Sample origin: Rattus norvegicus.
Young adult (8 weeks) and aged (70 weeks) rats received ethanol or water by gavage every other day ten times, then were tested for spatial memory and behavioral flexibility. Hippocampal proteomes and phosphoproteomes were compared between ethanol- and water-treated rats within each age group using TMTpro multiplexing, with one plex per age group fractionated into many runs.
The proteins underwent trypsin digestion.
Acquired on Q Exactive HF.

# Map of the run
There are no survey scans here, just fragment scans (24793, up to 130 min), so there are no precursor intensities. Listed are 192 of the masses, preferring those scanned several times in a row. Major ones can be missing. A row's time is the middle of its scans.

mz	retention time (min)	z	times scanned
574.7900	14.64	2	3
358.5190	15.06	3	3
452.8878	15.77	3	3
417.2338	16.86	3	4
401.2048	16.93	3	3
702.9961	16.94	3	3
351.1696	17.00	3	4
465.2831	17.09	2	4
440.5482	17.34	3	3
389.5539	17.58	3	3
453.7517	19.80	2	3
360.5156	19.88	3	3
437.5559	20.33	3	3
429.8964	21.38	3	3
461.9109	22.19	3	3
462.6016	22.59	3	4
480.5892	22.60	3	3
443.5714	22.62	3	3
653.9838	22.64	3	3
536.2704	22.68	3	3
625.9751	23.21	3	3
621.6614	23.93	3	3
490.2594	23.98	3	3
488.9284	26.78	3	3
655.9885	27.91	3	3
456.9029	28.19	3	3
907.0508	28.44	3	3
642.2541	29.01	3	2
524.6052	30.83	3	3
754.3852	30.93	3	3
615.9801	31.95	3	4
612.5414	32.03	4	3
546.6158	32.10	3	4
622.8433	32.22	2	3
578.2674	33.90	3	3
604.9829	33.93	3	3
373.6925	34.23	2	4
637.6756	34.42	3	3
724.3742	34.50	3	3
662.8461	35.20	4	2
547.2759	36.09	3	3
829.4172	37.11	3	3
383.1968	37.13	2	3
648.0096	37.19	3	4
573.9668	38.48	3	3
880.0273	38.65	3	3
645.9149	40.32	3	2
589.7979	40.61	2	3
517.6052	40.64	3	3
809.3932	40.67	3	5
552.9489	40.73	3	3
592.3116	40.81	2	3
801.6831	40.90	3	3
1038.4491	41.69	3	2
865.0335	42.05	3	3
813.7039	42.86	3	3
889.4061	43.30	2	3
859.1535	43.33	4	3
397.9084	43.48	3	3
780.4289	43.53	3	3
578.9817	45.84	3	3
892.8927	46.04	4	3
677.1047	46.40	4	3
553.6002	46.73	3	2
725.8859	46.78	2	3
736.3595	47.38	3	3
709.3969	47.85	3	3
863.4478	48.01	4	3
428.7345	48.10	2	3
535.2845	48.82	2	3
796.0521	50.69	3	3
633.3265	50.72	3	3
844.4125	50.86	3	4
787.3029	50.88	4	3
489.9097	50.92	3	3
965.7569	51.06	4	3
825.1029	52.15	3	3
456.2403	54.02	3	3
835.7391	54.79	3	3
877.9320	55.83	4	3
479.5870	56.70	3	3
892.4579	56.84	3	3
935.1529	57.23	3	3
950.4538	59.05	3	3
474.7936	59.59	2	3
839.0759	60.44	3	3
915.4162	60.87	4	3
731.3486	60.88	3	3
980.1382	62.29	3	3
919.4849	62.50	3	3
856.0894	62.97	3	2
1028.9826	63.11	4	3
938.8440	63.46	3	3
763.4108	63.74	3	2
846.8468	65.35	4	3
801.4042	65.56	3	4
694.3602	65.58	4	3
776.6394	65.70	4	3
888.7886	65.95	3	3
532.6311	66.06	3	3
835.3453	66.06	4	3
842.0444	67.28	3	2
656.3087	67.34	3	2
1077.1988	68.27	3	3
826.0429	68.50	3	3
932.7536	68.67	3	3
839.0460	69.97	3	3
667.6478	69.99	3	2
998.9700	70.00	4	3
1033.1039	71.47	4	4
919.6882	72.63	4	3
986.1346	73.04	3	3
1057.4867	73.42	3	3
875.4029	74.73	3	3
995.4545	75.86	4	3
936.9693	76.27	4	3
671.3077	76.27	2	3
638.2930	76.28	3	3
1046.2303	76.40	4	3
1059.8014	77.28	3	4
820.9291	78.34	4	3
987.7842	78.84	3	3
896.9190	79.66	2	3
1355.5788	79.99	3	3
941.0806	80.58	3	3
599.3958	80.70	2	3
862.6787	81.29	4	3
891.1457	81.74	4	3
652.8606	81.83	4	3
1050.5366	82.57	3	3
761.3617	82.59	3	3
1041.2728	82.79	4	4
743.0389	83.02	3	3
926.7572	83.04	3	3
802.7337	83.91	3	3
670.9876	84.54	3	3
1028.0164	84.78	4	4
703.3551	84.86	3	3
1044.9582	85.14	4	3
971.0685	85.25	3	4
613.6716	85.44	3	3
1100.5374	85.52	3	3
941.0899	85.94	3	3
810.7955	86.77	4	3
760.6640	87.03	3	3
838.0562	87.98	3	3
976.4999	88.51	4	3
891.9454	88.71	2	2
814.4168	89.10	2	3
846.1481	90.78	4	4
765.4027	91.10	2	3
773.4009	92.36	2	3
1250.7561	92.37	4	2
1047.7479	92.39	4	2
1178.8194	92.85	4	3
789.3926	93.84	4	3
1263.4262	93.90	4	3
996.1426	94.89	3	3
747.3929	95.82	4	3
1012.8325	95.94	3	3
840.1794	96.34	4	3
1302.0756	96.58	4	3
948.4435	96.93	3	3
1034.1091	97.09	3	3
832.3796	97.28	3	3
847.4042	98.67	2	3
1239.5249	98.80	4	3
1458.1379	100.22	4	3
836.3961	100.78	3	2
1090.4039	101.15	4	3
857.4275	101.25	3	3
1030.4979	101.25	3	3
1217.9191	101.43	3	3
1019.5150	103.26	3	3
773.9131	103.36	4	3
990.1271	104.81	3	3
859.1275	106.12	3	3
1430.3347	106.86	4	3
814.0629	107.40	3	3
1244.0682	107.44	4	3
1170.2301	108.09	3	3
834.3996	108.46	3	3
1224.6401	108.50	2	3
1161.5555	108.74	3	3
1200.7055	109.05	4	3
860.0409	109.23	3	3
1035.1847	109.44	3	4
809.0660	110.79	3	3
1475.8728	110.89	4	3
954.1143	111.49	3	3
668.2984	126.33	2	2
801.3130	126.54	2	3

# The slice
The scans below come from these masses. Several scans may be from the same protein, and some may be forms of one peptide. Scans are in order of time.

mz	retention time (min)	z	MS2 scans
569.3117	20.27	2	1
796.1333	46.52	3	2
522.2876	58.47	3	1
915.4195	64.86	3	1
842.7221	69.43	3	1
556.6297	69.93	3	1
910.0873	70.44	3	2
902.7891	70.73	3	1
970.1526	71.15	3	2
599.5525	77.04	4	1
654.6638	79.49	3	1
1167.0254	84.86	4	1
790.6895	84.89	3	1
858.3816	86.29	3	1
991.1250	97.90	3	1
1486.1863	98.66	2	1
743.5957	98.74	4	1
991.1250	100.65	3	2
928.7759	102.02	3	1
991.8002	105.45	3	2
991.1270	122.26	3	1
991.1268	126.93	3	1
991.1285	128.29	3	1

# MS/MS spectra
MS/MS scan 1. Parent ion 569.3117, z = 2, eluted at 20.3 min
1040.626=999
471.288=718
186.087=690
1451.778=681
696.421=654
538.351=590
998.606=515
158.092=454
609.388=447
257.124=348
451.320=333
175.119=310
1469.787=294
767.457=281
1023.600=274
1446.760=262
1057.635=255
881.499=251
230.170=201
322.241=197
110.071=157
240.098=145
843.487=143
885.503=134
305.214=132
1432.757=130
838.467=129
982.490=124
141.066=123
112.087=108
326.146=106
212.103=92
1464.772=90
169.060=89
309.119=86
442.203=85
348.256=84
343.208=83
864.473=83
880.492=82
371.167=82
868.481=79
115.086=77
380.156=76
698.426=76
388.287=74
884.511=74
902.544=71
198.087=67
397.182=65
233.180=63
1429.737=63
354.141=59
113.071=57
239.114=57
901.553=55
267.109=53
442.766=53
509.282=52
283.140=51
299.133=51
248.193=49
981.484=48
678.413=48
First choice: NAANASASK[+304.2071] (0.99)
From: Microtubule-associated protein 1B (Map1b, P15205)
Peak assignments: 158.092: a2, 169.060: b2-NH3, 186.087: b2, 239.114: b3-H2O, 240.098: b3-NH3, 257.124: b3, 305.214: tag ion, 354.141: b4-NH3, 371.167: b4, 442.203: b5, 451.320: y1, 538.351: y2, 609.388: y3, 678.413: y4-H2O, 696.421: y4, 767.457: y5, 864.473: y6-NH3, 881.499: y6

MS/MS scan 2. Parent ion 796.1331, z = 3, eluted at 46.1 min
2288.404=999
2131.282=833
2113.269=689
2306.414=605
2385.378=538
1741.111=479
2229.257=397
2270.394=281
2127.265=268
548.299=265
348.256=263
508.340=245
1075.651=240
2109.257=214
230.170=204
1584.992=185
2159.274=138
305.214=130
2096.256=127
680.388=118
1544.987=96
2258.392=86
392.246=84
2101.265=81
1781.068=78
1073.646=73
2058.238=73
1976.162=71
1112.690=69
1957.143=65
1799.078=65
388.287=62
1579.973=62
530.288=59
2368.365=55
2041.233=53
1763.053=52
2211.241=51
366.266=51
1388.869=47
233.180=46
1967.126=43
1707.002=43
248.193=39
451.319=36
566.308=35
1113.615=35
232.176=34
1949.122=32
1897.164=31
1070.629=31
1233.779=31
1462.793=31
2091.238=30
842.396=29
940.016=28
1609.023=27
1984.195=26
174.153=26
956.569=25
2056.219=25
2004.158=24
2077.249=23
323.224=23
First choice: [+304.2071]-SSS[+79.9663]PVK[+304.2071]K[+304.2071]GDGK[+304.2071] (0.75); else [+304.2071]-SS[+79.9663]SPVK[+304.2071]K[+304.2071]GDGK[+304.2071] (0.20)
Localization is not certain.
From: Microtubule-associated protein 1B (Map1b, P15205)
Peak assignments for the first candidate: 305.214: tag ion, 392.246: b1, 451.319: y1, 508.340: y2, 548.299: b3-H3PO4, 680.388: y4, 842.396: b5, 1112.690: y5, 1544.987: y6, 1609.023: b7-H3PO4, 1707.002: b7, 1741.111: y8, 1781.068: b9-H3PO4, 1897.164: y10-H3PO4

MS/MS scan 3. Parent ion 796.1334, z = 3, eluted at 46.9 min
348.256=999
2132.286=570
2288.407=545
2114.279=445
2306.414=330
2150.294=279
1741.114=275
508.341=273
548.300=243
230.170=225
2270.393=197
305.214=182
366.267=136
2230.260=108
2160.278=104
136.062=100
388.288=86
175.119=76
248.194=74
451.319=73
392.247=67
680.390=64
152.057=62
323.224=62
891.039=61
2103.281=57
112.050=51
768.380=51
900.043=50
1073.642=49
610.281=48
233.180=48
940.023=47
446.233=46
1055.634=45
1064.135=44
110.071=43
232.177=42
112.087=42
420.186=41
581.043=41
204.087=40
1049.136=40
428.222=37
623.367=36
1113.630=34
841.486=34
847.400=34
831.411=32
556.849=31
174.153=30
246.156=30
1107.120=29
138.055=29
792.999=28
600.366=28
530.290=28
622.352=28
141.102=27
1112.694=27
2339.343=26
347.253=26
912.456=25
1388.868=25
First choice: [+304.2071]-SSS[+79.9663]PVK[+304.2071]K[+304.2071]GDGK[+304.2071] (0.85); else [+304.2071]-SS[+79.9663]SPVK[+304.2071]K[+304.2071]GDGK[+304.2071] (0.15)
Localization is not certain.
From: Microtubule-associated protein 1B (Map1b, P15205)
Peak assignments for the first candidate: 305.214: tag ion, 392.247: b1, 451.319: y1, 508.341: y2, 548.300: b3-H3PO4, 556.849: y5^2+, 581.043: y8^3+, 623.367: y3, 680.390: y4, 891.039: b9-H3PO4^2+, 940.023: b9^2+, 1112.694: y5, 1741.114: y8

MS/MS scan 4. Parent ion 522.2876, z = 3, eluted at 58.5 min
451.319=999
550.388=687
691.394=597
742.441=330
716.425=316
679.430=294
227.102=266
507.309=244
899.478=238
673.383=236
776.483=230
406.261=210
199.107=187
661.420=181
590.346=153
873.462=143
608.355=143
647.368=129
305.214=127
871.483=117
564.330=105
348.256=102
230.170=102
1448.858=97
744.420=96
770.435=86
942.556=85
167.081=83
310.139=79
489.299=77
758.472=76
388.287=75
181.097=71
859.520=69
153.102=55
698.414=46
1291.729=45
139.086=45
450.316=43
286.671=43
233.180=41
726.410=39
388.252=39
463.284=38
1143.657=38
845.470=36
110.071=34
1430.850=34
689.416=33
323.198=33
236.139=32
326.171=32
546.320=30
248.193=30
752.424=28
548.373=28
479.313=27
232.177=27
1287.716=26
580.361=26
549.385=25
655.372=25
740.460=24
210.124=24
First choice: [+304.2071]-TTTT[+79.9663]PEVK[+304.2071] (0.98)
From: Microtubule-associated protein 1B (Map1b, P15205)
Peak assignments: 199.107: int(PE-CO), 227.102: int(PE), 305.214: tag ion, 326.171: int(PEV), 406.261: b1, 451.319: y1, 479.313: a2, 489.299: b2-H2O, 507.309: b2, 550.388: y2, 580.361: a3, 590.346: b3-H2O, 608.355: b3, 661.420: y3-H2O, 679.430: y3, 691.394: b4-H3PO4, 758.472: y4-H2O, 776.483: y4, 859.520: y5-H3PO4

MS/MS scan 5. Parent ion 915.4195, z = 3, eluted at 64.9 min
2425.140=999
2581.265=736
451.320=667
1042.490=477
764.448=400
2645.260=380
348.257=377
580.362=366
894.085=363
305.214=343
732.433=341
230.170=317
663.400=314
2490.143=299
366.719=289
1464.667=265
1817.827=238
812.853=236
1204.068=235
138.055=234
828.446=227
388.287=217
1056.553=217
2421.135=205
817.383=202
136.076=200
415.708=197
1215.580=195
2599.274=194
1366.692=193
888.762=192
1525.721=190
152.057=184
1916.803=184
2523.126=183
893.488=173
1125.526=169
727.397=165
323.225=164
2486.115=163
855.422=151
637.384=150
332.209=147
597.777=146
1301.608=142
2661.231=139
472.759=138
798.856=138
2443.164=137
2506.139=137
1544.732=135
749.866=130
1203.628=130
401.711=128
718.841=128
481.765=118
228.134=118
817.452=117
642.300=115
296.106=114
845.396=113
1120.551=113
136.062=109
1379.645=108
First choice: [+304.2071]-TTRS[+79.9663]PDTSAYC[+57.0215]YETM[+15.9949]EK[+304.2071] (0.99)
From: Microtubule-associated protein 1B (Map1b, P15205)
Peak assignments: 136.076: imm. Y, 305.214: tag ion, 332.209: b3^2+, 366.719: b4-H3PO4^2+, 415.708: b4^2+, 451.320: y1, 472.759: b6-H3PO4^2+, 580.362: y2, 642.300: b9-H2O^2+, 663.400: y3-CH4SO, 727.397: y3, 732.433: b4-H3PO4, 764.448: y4-CH4SO, 812.853: b11^2+, 828.446: y4, 845.396: b12-H3PO4^2+, 893.488: y5-CH4SO, 894.085: precursor-CH4SO^3+, 1042.490: b6, 1056.553: y6-CH4SO, 1120.551: y6, 1125.526: b7-H2O, 1203.628: b9-H3PO4, 1301.608: b9, 1366.692: b10-H3PO4, 1379.645: y8-CH4SO, 1464.667: b10, 1916.803: b13

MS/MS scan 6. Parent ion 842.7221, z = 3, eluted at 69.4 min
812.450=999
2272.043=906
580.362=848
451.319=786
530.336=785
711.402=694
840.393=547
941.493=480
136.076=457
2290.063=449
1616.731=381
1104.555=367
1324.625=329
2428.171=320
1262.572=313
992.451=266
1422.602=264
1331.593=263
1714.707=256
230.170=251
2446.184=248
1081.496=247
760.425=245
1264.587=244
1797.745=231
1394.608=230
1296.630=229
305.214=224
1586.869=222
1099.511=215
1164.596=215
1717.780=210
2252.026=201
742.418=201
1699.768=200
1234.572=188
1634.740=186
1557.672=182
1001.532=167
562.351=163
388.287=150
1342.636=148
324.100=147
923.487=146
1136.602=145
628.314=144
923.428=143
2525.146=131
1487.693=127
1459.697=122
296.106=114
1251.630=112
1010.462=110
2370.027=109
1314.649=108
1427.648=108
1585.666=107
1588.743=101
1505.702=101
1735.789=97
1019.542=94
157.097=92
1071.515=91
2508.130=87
First choice: [+304.2071]-RS[+79.9663]PDTSAYC[+57.0215]YETMEK[+304.2071] (0.99)
From: Microtubule-associated protein 1B (Map1b, P15205)
Peak assignments: 136.076: imm. Y, 296.106: int(YC[+57.0215]-CO), 305.214: tag ion, 324.100: int(YC[+57.0215]), 451.319: y1, 530.336: b2-H3PO4, 562.351: y2-H2O, 580.362: y2, 628.314: b2, 711.402: y3, 742.418: b4-H3PO4, 812.450: y4, 840.393: b4, 923.428: b5-H2O, 923.487: y5-H2O, 941.493: y5, 1001.532: b7-H3PO4, 1010.462: b6-H2O, 1071.515: a7, 1081.496: b7-H2O, 1099.511: b7, 1104.555: y6, 1164.596: b8-H3PO4, 1234.572: a8, 1262.572: b8, 1264.587: y7, 1324.625: b9-H3PO4, 1394.608: a9, 1422.602: b9, 1427.648: y8, 1487.693: b10-H3PO4, 1557.672: a10, 1585.666: b10, 1616.731: b11-H3PO4, 1714.707: b11, 1717.780: b12-H3PO4, 1797.745: b12-H2O

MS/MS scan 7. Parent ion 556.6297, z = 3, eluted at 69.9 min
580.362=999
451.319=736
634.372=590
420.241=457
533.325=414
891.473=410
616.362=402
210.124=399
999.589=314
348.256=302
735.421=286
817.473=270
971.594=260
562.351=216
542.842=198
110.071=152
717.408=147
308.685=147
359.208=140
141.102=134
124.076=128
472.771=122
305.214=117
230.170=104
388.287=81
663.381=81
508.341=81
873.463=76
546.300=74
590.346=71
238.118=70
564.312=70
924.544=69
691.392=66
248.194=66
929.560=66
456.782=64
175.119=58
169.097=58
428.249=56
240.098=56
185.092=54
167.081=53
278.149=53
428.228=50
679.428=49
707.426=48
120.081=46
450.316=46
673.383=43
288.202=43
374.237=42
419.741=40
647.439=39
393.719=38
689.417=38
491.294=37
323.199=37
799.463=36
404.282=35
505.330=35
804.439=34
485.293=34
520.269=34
First choice: [+304.2071]-DLTTSS[+79.9663]VEK[+304.2071] (0.50); else [+304.2071]-DLTTS[+79.9663]SVEK[+304.2071] (0.45)
Localization is not certain.
From: Microtubule-associated protein 1B (Map1b, P15205)
Peak assignments for the first candidate: 305.214: tag ion, 420.241: b1, 451.319: y1, 505.330: a2, 533.325: b2, 562.351: y2-H2O, 580.362: y2, 616.362: b3-H2O, 634.372: b3, 679.428: y3, 707.426: a4, 717.408: b4-H2O, 735.421: b4, 804.439: b5-H2O, 891.473: b6-H3PO4

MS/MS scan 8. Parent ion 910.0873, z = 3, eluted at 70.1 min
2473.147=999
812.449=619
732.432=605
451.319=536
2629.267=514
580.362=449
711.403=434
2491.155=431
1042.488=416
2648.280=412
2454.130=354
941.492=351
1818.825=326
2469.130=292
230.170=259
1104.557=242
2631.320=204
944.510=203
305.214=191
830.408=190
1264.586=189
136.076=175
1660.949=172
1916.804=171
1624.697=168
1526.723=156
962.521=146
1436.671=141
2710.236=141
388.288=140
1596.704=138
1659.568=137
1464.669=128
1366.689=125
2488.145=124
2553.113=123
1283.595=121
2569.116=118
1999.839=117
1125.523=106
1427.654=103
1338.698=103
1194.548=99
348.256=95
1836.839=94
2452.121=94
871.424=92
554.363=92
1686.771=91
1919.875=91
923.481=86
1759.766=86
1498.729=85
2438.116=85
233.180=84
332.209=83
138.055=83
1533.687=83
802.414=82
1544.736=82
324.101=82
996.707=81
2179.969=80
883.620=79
Compared with scan 5, the neutral mass is about 16.00 Da lighter. The peaks in common include that scan's b3^2+, b6, b10, b13, y1 and y2. Moved by the same mass: scan 5's y3 to 711.403, y4 to 812.449, y6 to 1104.557.
First choice: [+304.2071]-TTRS[+79.9663]PDTSAYC[+57.0215]YETMEK[+304.2071] (0.95)
From: Microtubule-associated protein 1B (Map1b, P15205)
Peak assignments: 136.076: imm. Y, 305.214: tag ion, 324.101: int(YC[+57.0215]), 332.209: b3^2+, 451.319: y1, 580.362: y2, 711.403: y3, 732.432: b4-H3PO4, 802.414: a4, 812.449: y4, 830.408: b4, 923.481: y5-H2O, 941.492: y5, 944.510: b6-H3PO4, 1042.488: b6, 1104.557: y6, 1125.523: b7-H2O, 1264.586: y7, 1283.595: b9-H2O, 1366.689: b10-H3PO4, 1427.654: y8, 1436.671: a10, 1464.669: b10, 1526.723: b11-H3PO4, 1596.704: a11, 1624.697: b11, 1686.771: y11, 1818.825: b13-H3PO4, 1916.804: b13, 1919.875: b14-H3PO4, 1999.839: b14-H2O, 2179.969: b16-H3PO4

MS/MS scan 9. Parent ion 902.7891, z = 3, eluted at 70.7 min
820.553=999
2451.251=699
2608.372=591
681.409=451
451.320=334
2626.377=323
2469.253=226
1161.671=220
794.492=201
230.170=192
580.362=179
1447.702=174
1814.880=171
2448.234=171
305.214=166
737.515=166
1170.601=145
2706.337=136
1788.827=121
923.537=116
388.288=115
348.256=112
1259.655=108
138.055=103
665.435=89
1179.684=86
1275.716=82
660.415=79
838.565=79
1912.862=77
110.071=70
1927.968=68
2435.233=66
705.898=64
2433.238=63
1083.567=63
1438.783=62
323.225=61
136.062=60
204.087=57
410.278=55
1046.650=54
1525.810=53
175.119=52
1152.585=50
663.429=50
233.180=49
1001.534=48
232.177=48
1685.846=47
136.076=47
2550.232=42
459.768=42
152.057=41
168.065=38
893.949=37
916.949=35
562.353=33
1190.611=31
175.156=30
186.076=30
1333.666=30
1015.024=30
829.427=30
First choice: [+304.2071]-K[+304.2071]T[+79.9663]PEDGGYSC[+57.0215]EITEK[+304.2071] (0.99)
From: Microtubule-associated protein 1B (Map1b, P15205)
Peak assignments: 136.076: imm. Y, 305.214: tag ion, 451.320: y1, 459.768: b2^2+, 562.353: y2-H2O, 580.362: y2, 681.409: y3, 737.515: b1, 794.492: y4, 820.553: b2-H3PO4, 923.537: y5, 1046.650: b4-H3PO4, 1083.567: y6, 1152.585: y7-H2O, 1161.671: b5-H3PO4, 1170.601: y7, 1259.655: b5, 1275.716: b7-H3PO4, 1333.666: y8, 1438.783: b8-H3PO4, 1447.702: y10, 1525.810: b9-H3PO4, 1685.846: b10-H3PO4, 1788.827: y13, 1814.880: b11-H3PO4, 1912.862: b11, 1927.968: b12-H3PO4, 2706.337: precursor

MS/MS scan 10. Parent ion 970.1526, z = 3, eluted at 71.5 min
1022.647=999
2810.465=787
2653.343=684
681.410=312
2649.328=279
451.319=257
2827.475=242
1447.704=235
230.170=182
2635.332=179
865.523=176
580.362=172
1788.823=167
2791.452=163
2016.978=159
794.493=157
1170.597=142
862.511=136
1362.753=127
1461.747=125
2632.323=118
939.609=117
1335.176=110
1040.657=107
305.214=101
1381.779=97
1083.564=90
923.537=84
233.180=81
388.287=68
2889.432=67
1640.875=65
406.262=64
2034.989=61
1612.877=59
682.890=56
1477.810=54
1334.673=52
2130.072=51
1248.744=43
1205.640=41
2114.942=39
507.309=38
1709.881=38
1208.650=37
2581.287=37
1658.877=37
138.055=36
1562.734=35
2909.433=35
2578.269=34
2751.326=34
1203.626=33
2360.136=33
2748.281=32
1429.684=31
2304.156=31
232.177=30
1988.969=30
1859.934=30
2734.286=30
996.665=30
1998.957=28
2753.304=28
Against scan 9, this peptide measures about 202.09 Da heavier. Shared peaks include that scan's y2, y3, y4, y5, y6, y7, y10 and y13. Moved by the same mass: scan 9's b1 to 939.609 (b3 here), b5 to 1461.747 (b7 here), b11 to 2114.942 (b13 here).
First choice: [+304.2071]-TTK[+304.2071]T[+79.9663]PEDGGYSC[+57.0215]EITEK[+304.2071] (0.98)
From: Microtubule-associated protein 1B (Map1b, P15205)
Peak assignments: 305.214: tag ion, 406.262: b1, 451.319: y1, 507.309: b2, 580.362: y2, 681.410: y3, 794.493: y4, 923.537: y5, 939.609: b3, 1022.647: b4-H3PO4, 1083.564: y6, 1170.597: y7, 1248.744: b6-H3PO4, 1429.684: y10-H2O, 1447.704: y10, 1461.747: b7, 1477.810: b9-H3PO4, 1562.734: y11, 1640.875: b10-H3PO4, 1788.823: y13, 2016.978: b13-H3PO4, 2114.942: b13, 2130.072: b14-H3PO4, 2304.156: y15-H3PO4, 2360.136: b16-H3PO4

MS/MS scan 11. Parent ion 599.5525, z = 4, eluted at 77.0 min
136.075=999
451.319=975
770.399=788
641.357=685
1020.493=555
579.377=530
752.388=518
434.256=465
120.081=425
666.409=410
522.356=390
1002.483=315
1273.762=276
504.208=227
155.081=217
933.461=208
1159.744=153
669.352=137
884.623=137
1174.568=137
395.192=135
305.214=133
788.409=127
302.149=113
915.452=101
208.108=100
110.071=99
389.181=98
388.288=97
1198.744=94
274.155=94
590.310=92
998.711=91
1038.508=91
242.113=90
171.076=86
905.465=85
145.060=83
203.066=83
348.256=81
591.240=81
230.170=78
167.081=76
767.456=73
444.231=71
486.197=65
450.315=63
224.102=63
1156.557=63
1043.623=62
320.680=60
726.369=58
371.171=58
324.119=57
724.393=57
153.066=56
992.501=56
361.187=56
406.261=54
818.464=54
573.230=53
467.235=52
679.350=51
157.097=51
First choice: [+304.2071]-ES[-18.0106]SPTYSPGFSDSTSGAK[+304.2071] (0.40); else [+304.2071]-ESS[-18.0106]PTYSPGFSDSTSGAK[+304.2071] (0.40)
Localization is not certain.
From: Microtubule-associated protein 1B (Map1b, P15205)
Peak assignments for the first candidate: 120.081: imm. F, 136.075: imm. Y, 145.060: int(SG), 155.081: int(PG), 203.066: int(SD), 224.102: int(SPG-H2O), 242.113: int(SPG), 302.149: int(PGF), 305.214: tag ion, 389.181: int(SPGF), 406.261: a1, 434.256: b1, 451.319: y1, 504.208: int(PGFSD), 522.356: y2, 579.377: y3, 590.310: b3, 591.240: int(PGFSDS), 666.409: y4, 669.352: b4-H2O, 679.350: y11^2+, 767.456: y5, 770.399: b5-H2O, 788.409: b5, 933.461: b6-H2O, 1020.493: b7-H2O, 1038.508: b7, 1174.568: b9-H2O

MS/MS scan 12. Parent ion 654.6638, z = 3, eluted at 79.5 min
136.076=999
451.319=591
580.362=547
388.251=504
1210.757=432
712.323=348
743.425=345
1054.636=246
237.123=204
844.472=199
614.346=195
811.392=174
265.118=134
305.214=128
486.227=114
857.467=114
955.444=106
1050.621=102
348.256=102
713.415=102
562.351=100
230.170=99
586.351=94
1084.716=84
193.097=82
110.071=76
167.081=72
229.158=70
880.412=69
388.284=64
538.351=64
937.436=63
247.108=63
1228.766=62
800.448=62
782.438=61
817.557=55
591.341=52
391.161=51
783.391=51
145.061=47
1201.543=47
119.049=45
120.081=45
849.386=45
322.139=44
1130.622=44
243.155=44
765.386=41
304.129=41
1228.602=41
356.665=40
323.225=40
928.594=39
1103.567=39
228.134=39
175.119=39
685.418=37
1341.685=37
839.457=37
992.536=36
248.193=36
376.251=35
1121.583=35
First choice: [+304.2071]-T[+79.9663]PEVSGYTYEK[+304.2071] (0.99)
From: Microtubule-associated protein 1B (Map1b, P15205)
Peak assignments: 136.076: imm. Y, 145.061: int(SG), 237.123: int(YT-CO), 247.108: int(YT-H2O), 265.118: int(YT), 304.129: int(GYT-H2O), 305.214: tag ion, 322.139: int(GYT), 451.319: y1, 486.227: b1, 562.351: y2-H2O, 580.362: y2, 614.346: b3-H3PO4, 712.323: b3, 713.415: b4-H3PO4, 743.425: y3, 800.448: b5-H3PO4, 811.392: b4, 844.472: y4, 857.467: b6-H3PO4, 880.412: b5-H2O, 937.436: b6-H2O, 955.444: b6, 1121.583: b8-H3PO4, 1201.543: b8-H2O

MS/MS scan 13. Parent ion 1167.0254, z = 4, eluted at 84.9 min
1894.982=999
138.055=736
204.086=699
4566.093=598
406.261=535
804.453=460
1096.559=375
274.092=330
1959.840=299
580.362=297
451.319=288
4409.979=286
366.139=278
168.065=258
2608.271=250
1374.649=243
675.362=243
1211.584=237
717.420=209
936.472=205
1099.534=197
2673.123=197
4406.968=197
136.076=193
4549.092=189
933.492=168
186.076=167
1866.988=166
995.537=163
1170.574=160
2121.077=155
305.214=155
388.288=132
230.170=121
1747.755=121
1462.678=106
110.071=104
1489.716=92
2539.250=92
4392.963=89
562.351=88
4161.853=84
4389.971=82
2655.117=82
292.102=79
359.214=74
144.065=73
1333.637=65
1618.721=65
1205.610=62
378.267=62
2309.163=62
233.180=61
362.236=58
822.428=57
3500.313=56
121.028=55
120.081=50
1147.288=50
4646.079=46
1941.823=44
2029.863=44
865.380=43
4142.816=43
First choice: [+304.2071]-TPGDFNYAYQ[+0.9840]K[+304.2071]PES[+79.9663]TTESPDEEDYDYESHEK[+304.2071] (0.90)
From: Microtubule-associated protein 1B (Map1b, P15205)
Peak assignments: 110.071: imm. H, 120.081: imm. F, 136.076: imm. Y, 305.214: tag ion, 359.214: y3^2+, 378.267: a1, 406.261: b1, 451.319: y1, 562.351: y2-H2O, 580.362: y2, 675.362: b4, 717.420: y3, 804.453: y4, 822.428: b5, 865.380: y11-H2O^2+, 933.492: y5, 936.472: b6, 1096.559: y6, 1099.534: b7, 1170.574: b8, 1211.584: y7, 1333.637: b9, 1374.649: y8, 1462.678: b10, 1618.721: y10, 1747.755: y11, 1866.988: a11, 1894.982: b11, 1941.823: y13-H2O, 1959.840: y13, 2121.077: b13, 2608.271: b18-H3PO4, 2673.123: y20-H3PO4, 4161.853: y30-H3PO4

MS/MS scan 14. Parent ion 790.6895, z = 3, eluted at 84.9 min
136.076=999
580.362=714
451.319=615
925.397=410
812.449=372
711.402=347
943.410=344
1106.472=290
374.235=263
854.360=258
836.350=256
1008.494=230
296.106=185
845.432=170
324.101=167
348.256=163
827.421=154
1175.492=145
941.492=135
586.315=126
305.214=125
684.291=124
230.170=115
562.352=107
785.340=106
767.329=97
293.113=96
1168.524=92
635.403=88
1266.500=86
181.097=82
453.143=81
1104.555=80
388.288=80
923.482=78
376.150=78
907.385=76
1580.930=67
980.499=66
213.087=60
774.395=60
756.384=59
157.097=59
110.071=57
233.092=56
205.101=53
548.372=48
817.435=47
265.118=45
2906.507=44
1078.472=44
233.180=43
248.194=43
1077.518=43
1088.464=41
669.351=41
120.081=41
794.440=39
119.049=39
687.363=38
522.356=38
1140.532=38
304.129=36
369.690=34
Relative to scan 6, this peptide measures about 156.10 Da lighter. The peaks in common include scan 6's y1, y2, y3, y4, y5 and y6. Shifted by that mass: that scan's b4 to 684.291 (b3 here), b7 to 943.410 (b6 here), b8 to 1106.472 (b7 here), b9 to 1266.500 (b8 here).
First choice: [+304.2071]-S[+79.9663]PDTSAYC[+57.0215]YETMEK[+304.2071] (0.99)
From: Microtubule-associated protein 1B (Map1b, P15205)
Peak assignments: 136.076: imm. Y, 213.087: int(PD), 265.118: int(YE-CO), 293.113: int(YE), 296.106: int(YC[+57.0215]-CO), 305.214: tag ion, 324.101: int(YC[+57.0215]), 451.319: y1, 453.143: int(C[+57.0215]YE), 562.352: y2-H2O, 580.362: y2, 586.315: b3-H3PO4, 684.291: b3, 687.363: b4-H3PO4, 711.402: y3, 767.329: b4-H2O, 774.395: b5-H3PO4, 785.340: b4, 794.440: y4-H2O, 812.449: y4, 845.432: b6-H3PO4, 854.360: b5-H2O, 923.482: y5-H2O, 925.397: b6-H2O, 941.492: y5, 943.410: b6, 1008.494: b7-H3PO4, 1078.472: a7, 1088.464: b7-H2O, 1104.555: y6, 1106.472: b7, 1168.524: b8-H3PO4, 1266.500: b8

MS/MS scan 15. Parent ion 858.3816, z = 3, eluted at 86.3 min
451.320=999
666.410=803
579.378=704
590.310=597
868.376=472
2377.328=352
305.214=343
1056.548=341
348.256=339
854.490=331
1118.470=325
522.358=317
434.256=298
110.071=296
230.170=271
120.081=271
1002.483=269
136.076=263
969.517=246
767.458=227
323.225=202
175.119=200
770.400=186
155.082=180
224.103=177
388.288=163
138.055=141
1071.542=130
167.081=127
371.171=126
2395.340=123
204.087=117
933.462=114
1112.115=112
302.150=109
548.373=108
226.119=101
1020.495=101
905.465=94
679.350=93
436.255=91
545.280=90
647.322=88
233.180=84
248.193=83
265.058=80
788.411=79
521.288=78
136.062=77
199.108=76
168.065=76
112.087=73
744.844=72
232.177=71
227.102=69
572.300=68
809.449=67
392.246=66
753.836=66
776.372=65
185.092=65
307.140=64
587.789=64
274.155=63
First choice: [+304.2071]-ESS[+79.9663]PTYS[+79.9663]PGFSDSTSGAK[+304.2071] (0.95)
From: Microtubule-associated protein 1B (Map1b, P15205)
Peak assignments: 120.081: imm. F, 136.076: imm. Y, 155.082: int(PG), 199.108: int(PT), 265.058: int(S[+79.9663]P), 302.150: int(PGF), 305.214: tag ion, 434.256: b1, 451.320: y1, 521.288: b2, 522.358: y2, 579.378: y3, 590.310: b3-H3PO4, 666.410: y4, 679.350: y11^2+, 753.836: y12-H2O^2+, 767.458: y5, 788.411: b5-H3PO4, 854.490: y6, 868.376: b5-H2O, 969.517: y7, 1056.548: y8, 1118.470: b7-H3PO4

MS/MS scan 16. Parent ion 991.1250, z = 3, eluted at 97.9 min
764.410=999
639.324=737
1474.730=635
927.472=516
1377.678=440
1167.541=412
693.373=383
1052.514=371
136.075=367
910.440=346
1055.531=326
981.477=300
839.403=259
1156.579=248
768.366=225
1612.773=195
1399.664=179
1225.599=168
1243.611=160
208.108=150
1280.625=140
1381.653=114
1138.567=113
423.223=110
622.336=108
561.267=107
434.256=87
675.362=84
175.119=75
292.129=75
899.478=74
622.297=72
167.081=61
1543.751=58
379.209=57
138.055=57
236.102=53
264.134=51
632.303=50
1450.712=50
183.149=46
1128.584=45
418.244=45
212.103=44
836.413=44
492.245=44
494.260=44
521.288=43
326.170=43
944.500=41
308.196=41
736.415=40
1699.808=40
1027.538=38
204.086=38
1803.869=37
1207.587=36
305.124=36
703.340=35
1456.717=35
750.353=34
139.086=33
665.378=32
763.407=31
First choice: [+304.2071]-ESTAAYQTSSS[+79.9663]PPIDAAAAEPYGFR (0.95)
From: Microtubule-associated protein 1B (Map1b, P15205)
Peak assignments: 136.075: imm. Y, 175.119: y1, 264.134: int(YQ-CO), 292.129: int(YQ), 308.196: int(PPI), 326.170: int(PID), 379.209: y3, 423.223: int(PPID), 434.256: b1, 494.260: int(PPIDA), 521.288: b2, 622.297: y5-NH3, 622.336: b3, 632.303: y12-NH3^2+, 639.324: y5, 665.378: a4, 675.362: b4-H2O, 693.373: b4, 736.415: a5, 750.353: y6-H2O, 764.410: b5, 768.366: y6, 839.403: y7, 899.478: a6, 910.440: y8, 927.472: b6, 981.477: y9, 1027.538: a7, 1052.514: y10, 1055.531: b7, 1128.584: a8, 1138.567: b8-H2O, 1156.579: b8, 1167.541: y11, 1225.599: b9-H2O, 1243.611: b9, 1280.625: y12, 1377.678: y13, 1399.664: b11-H3PO4, 1456.717: y14-H2O, 1474.730: y14, 1543.751: y15-H3PO4

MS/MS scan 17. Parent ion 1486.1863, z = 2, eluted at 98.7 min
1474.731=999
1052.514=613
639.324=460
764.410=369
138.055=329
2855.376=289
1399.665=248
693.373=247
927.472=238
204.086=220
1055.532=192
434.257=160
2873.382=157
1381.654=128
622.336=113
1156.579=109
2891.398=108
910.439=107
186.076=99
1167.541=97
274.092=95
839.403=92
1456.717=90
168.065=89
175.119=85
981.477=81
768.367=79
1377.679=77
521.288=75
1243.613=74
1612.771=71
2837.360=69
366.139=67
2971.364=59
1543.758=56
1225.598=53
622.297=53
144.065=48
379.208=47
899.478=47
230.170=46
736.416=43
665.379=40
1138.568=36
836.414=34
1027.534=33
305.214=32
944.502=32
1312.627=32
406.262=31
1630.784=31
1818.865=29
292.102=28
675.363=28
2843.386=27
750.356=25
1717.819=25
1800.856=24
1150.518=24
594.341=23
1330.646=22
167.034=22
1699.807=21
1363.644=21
Same neutral mass as scan 16, at another charge. The peaks in common include that scan's y6, y7, y8, y9, y10, y11, y13 and y14.
First choice: [+304.2071]-ESTAAYQTSSS[+79.9663]PPIDAAAAEPYGFR (0.99)
From: Microtubule-associated protein 1B (Map1b, P15205)
Peak assignments: 175.119: y1, 305.214: tag ion, 379.208: y3, 406.262: a1, 434.257: b1, 521.288: b2, 594.341: a3, 622.297: y5-NH3, 622.336: b3, 639.324: y5, 665.379: a4, 675.363: b4-H2O, 693.373: b4, 736.416: a5, 750.356: y6-H2O, 764.410: b5, 768.367: y6, 839.403: y7, 899.478: a6, 910.439: y8, 927.472: b6, 981.477: y9, 1027.534: a7, 1052.514: y10, 1055.532: b7, 1138.568: b8-H2O, 1150.518: y11-NH3, 1156.579: b8, 1167.541: y11, 1225.598: b9-H2O, 1243.613: b9, 1312.627: b10-H2O, 1330.646: b10, 1377.679: y13, 1399.665: b11-H3PO4, 1456.717: y14-H2O, 1474.731: y14, 1543.758: y15-H3PO4, 1630.784: y16-H3PO4, 1717.819: y17-H3PO4, 1818.865: y18-H3PO4, 2971.364: precursor

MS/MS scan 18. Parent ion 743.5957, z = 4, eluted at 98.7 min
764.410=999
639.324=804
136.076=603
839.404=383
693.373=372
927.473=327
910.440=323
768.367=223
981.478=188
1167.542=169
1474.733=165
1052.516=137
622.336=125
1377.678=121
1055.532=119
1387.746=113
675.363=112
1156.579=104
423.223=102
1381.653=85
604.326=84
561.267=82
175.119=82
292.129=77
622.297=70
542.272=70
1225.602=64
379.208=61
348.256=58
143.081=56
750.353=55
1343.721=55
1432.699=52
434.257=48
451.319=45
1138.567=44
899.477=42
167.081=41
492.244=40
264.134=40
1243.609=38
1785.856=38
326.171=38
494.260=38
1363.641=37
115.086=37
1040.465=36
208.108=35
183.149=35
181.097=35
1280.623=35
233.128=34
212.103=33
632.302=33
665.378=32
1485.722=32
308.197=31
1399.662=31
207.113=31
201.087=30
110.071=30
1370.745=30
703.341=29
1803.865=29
Same neutral mass as scan 16, in a different charge state. Shared peaks include scan 16's y7, y8, y9, y10, y11, y12, y13 and y14.
First choice: [+304.2071]-ESTAAYQTSSS[+79.9663]PPIDAAAAEPYGFR (0.75); else [+304.2071]-ESTAAYQTSS[+79.9663]SPPIDAAAAEPYGFR (0.20)
Localization is not certain.
From: Microtubule-associated protein 1B (Map1b, P15205)
Peak assignments for the first candidate: 115.086: int(AA-CO), 136.076: imm. Y, 143.081: int(AA), 175.119: y1, 201.087: int(AE), 264.134: int(YQ-CO), 292.129: int(YQ), 308.197: int(PPI), 326.171: int(PID), 379.208: y3, 423.223: int(PPID), 434.257: b1, 494.260: int(PPIDA), 542.272: y4, 604.326: b3-H2O, 622.297: y5-NH3, 622.336: b3, 632.302: y12-NH3^2+, 639.324: y5, 665.378: a4, 675.363: b4-H2O, 693.373: b4, 750.353: y6-H2O, 764.410: b5, 768.367: y6, 839.404: y7, 899.477: a6, 910.440: y8, 927.473: b6, 981.478: y9, 1052.516: y10, 1055.532: b7, 1138.567: b8-H2O, 1156.579: b8, 1167.542: y11, 1225.602: b9-H2O, 1243.609: b9, 1280.623: y12, 1377.678: y13, 1399.662: b11-H3PO4, 1474.733: y14

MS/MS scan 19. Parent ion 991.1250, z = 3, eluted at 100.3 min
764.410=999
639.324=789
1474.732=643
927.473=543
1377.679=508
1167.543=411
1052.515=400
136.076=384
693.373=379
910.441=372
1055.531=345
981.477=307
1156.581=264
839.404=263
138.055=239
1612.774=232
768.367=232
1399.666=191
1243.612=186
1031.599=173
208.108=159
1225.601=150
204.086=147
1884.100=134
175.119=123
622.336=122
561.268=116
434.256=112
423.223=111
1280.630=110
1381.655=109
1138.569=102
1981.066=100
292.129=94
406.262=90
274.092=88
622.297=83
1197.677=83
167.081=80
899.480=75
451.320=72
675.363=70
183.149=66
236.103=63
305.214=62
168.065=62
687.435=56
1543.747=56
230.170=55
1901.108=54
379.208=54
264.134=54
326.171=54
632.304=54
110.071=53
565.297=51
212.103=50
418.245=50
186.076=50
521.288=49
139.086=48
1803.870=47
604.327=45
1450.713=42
The same precursor as scan 16, but 2 min later. Shared peaks include scan 16's y7, y8, y9, y10, y11, y12, y13 and y14.
First choice: [+304.2071]-ESTAAYQTSSS[+79.9663]PPIDAAAAEPYGFR (0.90); else [+304.2071]-ESTAAYQTSS[+79.9663]SPPIDAAAAEPYGFR (0.05)
Localization is not certain.
From: Microtubule-associated protein 1B (Map1b, P15205)
Peak assignments for the first candidate: 136.076: imm. Y, 175.119: y1, 264.134: int(YQ-CO), 292.129: int(YQ), 305.214: tag ion, 326.171: int(PID), 379.208: y3, 406.262: a1, 423.223: int(PPID), 434.256: b1, 521.288: b2, 565.297: int(PPIDAA), 604.327: b3-H2O, 622.297: y5-NH3, 622.336: b3, 632.304: y12-NH3^2+, 639.324: y5, 675.363: b4-H2O, 693.373: b4, 764.410: b5, 768.367: y6, 839.404: y7, 899.480: a6, 910.441: y8, 927.473: b6, 981.477: y9, 1052.515: y10, 1055.531: b7, 1138.569: b8-H2O, 1156.581: b8, 1167.543: y11, 1225.601: b9-H2O, 1243.612: b9, 1280.630: y12, 1377.679: y13, 1399.666: b11-H3PO4, 1474.732: y14, 1543.747: y15-H3PO4

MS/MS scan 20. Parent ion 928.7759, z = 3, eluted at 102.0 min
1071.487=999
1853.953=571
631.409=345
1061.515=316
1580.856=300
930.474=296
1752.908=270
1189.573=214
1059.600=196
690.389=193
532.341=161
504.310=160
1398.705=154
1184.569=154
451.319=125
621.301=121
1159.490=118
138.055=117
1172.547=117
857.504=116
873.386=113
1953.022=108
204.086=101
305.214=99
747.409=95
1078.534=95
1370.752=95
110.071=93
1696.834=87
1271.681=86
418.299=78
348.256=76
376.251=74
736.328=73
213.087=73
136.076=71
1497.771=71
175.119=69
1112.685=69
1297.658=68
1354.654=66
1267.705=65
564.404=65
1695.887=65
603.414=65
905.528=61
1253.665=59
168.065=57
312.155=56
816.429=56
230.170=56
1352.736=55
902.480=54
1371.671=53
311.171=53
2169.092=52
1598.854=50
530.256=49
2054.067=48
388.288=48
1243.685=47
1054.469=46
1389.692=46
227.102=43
First choice: [+304.2071]-AQWGS[+79.9663]NMQVTLIPTHDSEVMR (0.99)
From: Microtubule-associated protein 1B (Map1b, P15205)
Peak assignments: 110.071: imm. H, 175.119: y1, 305.214: tag ion, 348.256: a1, 376.251: b1, 504.310: b2, 621.301: y5, 690.389: b3, 736.328: y6, 747.409: b4, 816.429: b5-H3PO4, 873.386: y7, 930.474: b6-H3PO4, 1054.469: y9-NH3, 1061.515: b7-H3PO4, 1071.487: y9, 1159.490: b7, 1184.569: y10, 1189.573: b8-H3PO4, 1297.658: y11, 1389.692: b10-H3PO4, 1398.705: y12, 1497.771: y13

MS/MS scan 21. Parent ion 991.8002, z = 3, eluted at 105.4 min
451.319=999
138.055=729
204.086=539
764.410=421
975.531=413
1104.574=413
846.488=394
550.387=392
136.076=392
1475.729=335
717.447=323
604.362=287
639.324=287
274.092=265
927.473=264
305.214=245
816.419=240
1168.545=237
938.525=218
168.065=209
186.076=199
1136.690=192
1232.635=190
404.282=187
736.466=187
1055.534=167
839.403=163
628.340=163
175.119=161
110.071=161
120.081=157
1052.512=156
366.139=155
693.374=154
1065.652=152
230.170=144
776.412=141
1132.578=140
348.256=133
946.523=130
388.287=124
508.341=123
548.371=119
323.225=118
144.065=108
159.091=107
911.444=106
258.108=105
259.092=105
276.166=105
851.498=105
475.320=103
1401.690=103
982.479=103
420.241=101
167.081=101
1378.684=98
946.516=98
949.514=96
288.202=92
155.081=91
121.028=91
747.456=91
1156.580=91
First choice: [+304.2071]-ESTAAYQTSSS[+79.9663]PPIDAAAAEPYGFR picked at isotope +2 (0.55); else [+304.2071]-ESTAAYQTS[+79.9663]SSPPIDAAAAEPYGFR picked at isotope +2 (0.15); else [+304.2071]-ESTAAYQTSS[+79.9663]SPPIDAAAAEPYGFR picked at isotope +2 (0.15)
Localization is not certain.
From: Microtubule-associated protein 1B (Map1b, P15205)
Peak assignments for the first candidate: 120.081: imm. F, 136.076: imm. Y, 175.119: y1, 305.214: tag ion, 639.324: y5, 693.374: b4, 764.410: b5, 839.403: y7, 927.473: b6, 1052.512: y10, 1055.534: b7, 1156.580: b8

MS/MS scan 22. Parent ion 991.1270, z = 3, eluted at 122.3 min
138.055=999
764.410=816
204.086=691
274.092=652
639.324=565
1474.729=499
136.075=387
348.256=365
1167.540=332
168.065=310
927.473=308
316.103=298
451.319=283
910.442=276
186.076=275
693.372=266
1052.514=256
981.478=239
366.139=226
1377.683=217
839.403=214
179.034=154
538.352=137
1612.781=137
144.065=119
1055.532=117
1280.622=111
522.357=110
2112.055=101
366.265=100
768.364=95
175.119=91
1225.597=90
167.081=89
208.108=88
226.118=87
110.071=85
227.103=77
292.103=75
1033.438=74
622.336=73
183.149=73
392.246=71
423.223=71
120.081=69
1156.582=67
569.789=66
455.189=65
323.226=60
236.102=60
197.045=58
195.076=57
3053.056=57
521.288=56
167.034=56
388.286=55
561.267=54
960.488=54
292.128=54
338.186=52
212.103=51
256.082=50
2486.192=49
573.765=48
Same neutral mass as scan 17, in a different charge state, but 24 min later. Shared peaks include scan 17's y6, y7, y8, y9, y10, y11, y13 and y14.
First choice: [+304.2071]-ESTAAYQTSSS[+79.9663]PPIDAAAAEPYGFR (0.60); else [+304.2071]-ESTAAYQTS[+79.9663]SSPPIDAAAAEPYGFR (0.20); else [+304.2071]-ESTAAYQTSS[+79.9663]SPPIDAAAAEPYGFR (0.10); else [+304.2071]-ESTAAYQT[+79.9663]SSSPPIDAAAAEPYGFR (0.05)
Localization is not certain.
From: Microtubule-associated protein 1B (Map1b, P15205)
Peak assignments for the first candidate: 120.081: imm. F, 136.075: imm. Y, 175.119: y1, 227.103: int(EP), 292.128: int(YQ), 423.223: int(PPID), 521.288: b2, 622.336: b3, 639.324: y5, 693.372: b4, 764.410: b5, 768.364: y6, 839.403: y7, 910.442: y8, 927.473: b6, 981.478: y9, 1052.514: y10, 1055.532: b7, 1156.582: b8, 1167.540: y11, 1225.597: b9-H2O, 1280.622: y12, 1377.683: y13, 1474.729: y14

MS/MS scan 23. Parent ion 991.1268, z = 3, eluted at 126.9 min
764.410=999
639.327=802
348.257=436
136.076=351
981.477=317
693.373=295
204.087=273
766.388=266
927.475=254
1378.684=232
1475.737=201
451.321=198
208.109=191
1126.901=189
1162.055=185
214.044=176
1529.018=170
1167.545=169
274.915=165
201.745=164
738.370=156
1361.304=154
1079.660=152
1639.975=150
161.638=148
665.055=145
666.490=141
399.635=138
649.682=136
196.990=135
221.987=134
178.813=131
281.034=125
First choice: [+304.2071]-ESTAAYQTSSS[+79.9663]PPIDAAAAEPYGFR (0.50); else [+304.2071]-ESTAAYQTS[+79.9663]SSPPIDAAAAEPYGFR (0.15); else [+304.2071]-ESTAAYQTSS[+79.9663]SPPIDAAAAEPYGFR (0.15); else [+304.2071]-ESTAAYQT[+79.9663]SSSPPIDAAAAEPYGFR (0.10)
Localization is not certain.
From: Microtubule-associated protein 1B (Map1b, P15205)
Peak assignments for the first candidate: 136.076: imm. Y, 639.327: y5, 693.373: b4, 764.410: b5, 927.475: b6, 981.477: y9, 1167.545: y11

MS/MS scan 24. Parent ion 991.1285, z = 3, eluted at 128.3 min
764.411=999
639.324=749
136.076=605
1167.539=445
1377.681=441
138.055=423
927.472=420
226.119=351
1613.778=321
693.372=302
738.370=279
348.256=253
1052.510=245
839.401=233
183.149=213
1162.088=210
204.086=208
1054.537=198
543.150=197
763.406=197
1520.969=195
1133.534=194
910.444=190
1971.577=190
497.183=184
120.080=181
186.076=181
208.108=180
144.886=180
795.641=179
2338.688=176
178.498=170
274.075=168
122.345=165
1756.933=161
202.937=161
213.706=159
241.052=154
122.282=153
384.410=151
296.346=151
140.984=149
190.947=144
The same neutral mass as scan 17, in a different charge state, but 30 min later. Recurring here: scan 17's b5, b6, y5, y7, y8, y10, y11 and y13.
First choice: [+304.2071]-ESTAAYQTSSS[+79.9663]PPIDAAAAEPYGFR (0.55); else [+304.2071]-ESTAAYQTS[+79.9663]SSPPIDAAAAEPYGFR (0.15); else [+304.2071]-ESTAAYQT[+79.9663]SSSPPIDAAAAEPYGFR (0.10); else [+304.2071]-ESTAAYQTSS[+79.9663]SPPIDAAAAEPYGFR (0.10)
Localization is not certain.
From: Microtubule-associated protein 1B (Map1b, P15205)
Peak assignments for the first candidate: 120.080: imm. F, 136.076: imm. Y, 639.324: y5, 693.372: b4, 764.411: b5, 839.401: y7, 910.444: y8, 927.472: b6, 1052.510: y10, 1167.539: y11, 1377.681: y13

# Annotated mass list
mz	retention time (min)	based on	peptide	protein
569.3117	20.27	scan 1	NAANASASK[+304.2071]	Map1b
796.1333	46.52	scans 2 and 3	[+304.2071]-SSS[+79.9663]PVK[+304.2071]K[+304.2071]GDGK[+304.2071] (site uncertain)	Map1b
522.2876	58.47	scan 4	[+304.2071]-TTTT[+79.9663]PEVK[+304.2071]	Map1b
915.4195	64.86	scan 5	[+304.2071]-TTRS[+79.9663]PDTSAYC[+57.0215]YETM[+15.9949]EK[+304.2071]	Map1b
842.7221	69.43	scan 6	[+304.2071]-RS[+79.9663]PDTSAYC[+57.0215]YETMEK[+304.2071]	Map1b
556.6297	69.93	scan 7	[+304.2071]-DLTTSS[+79.9663]VEK[+304.2071] (site uncertain)	Map1b
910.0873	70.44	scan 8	[+304.2071]-TTRS[+79.9663]PDTSAYC[+57.0215]YETMEK[+304.2071]	Map1b
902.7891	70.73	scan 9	[+304.2071]-K[+304.2071]T[+79.9663]PEDGGYSC[+57.0215]EITEK[+304.2071]	Map1b
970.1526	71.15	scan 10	[+304.2071]-TTK[+304.2071]T[+79.9663]PEDGGYSC[+57.0215]EITEK[+304.2071]	Map1b
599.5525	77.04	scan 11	[+304.2071]-ES[-18.0106]SPTYSPGFSDSTSGAK[+304.2071] (site uncertain)	Map1b
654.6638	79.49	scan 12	[+304.2071]-T[+79.9663]PEVSGYTYEK[+304.2071]	Map1b
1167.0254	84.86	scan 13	[+304.2071]-TPGDFNYAYQ[+0.9840]K[+304.2071]PES[+79.9663]TTESPDEEDYDYESHEK[+304.2071]	Map1b
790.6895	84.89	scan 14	[+304.2071]-S[+79.9663]PDTSAYC[+57.0215]YETMEK[+304.2071]	Map1b
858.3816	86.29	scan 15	[+304.2071]-ESS[+79.9663]PTYS[+79.9663]PGFSDSTSGAK[+304.2071]	Map1b
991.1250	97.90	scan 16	[+304.2071]-ESTAAYQTSSS[+79.9663]PPIDAAAAEPYGFR	Map1b
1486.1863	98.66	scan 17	[+304.2071]-ESTAAYQTSSS[+79.9663]PPIDAAAAEPYGFR	Map1b
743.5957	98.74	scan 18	[+304.2071]-ESTAAYQTSSS[+79.9663]PPIDAAAAEPYGFR (site uncertain)	Map1b
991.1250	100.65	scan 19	[+304.2071]-ESTAAYQTSSS[+79.9663]PPIDAAAAEPYGFR (site uncertain)	Map1b
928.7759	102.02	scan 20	[+304.2071]-AQWGS[+79.9663]NMQVTLIPTHDSEVMR	Map1b
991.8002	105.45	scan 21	[+304.2071]-ESTAAYQTSSS[+79.9663]PPIDAAAAEPYGFR picked at isotope +2 (site uncertain)	Map1b
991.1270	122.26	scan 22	[+304.2071]-ESTAAYQTSSS[+79.9663]PPIDAAAAEPYGFR (site uncertain)	Map1b
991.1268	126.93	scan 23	[+304.2071]-ESTAAYQTSSS[+79.9663]PPIDAAAAEPYGFR (site uncertain)	Map1b
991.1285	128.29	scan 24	[+304.2071]-ESTAAYQTSSS[+79.9663]PPIDAAAAEPYGFR (site uncertain)	Map1b

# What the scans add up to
- Scans 1, 2, 3, 4, 5, 6, 7, 8, 9, 10, 11, 12, 13, 14, 15, 16, 17, 18, 19, 20, 21, 22, 23 and 24: 14 peptides of Microtubule-associated protein 1B (Map1b, P15205). These scans cover residues 1784-1826, 1843-1851, 1857-1887, 1922-1938, 1959-1969, 2024-2040, 2247-2257, 2295-2302, 2315-2323 and 2403-2423 of its 2461 residues.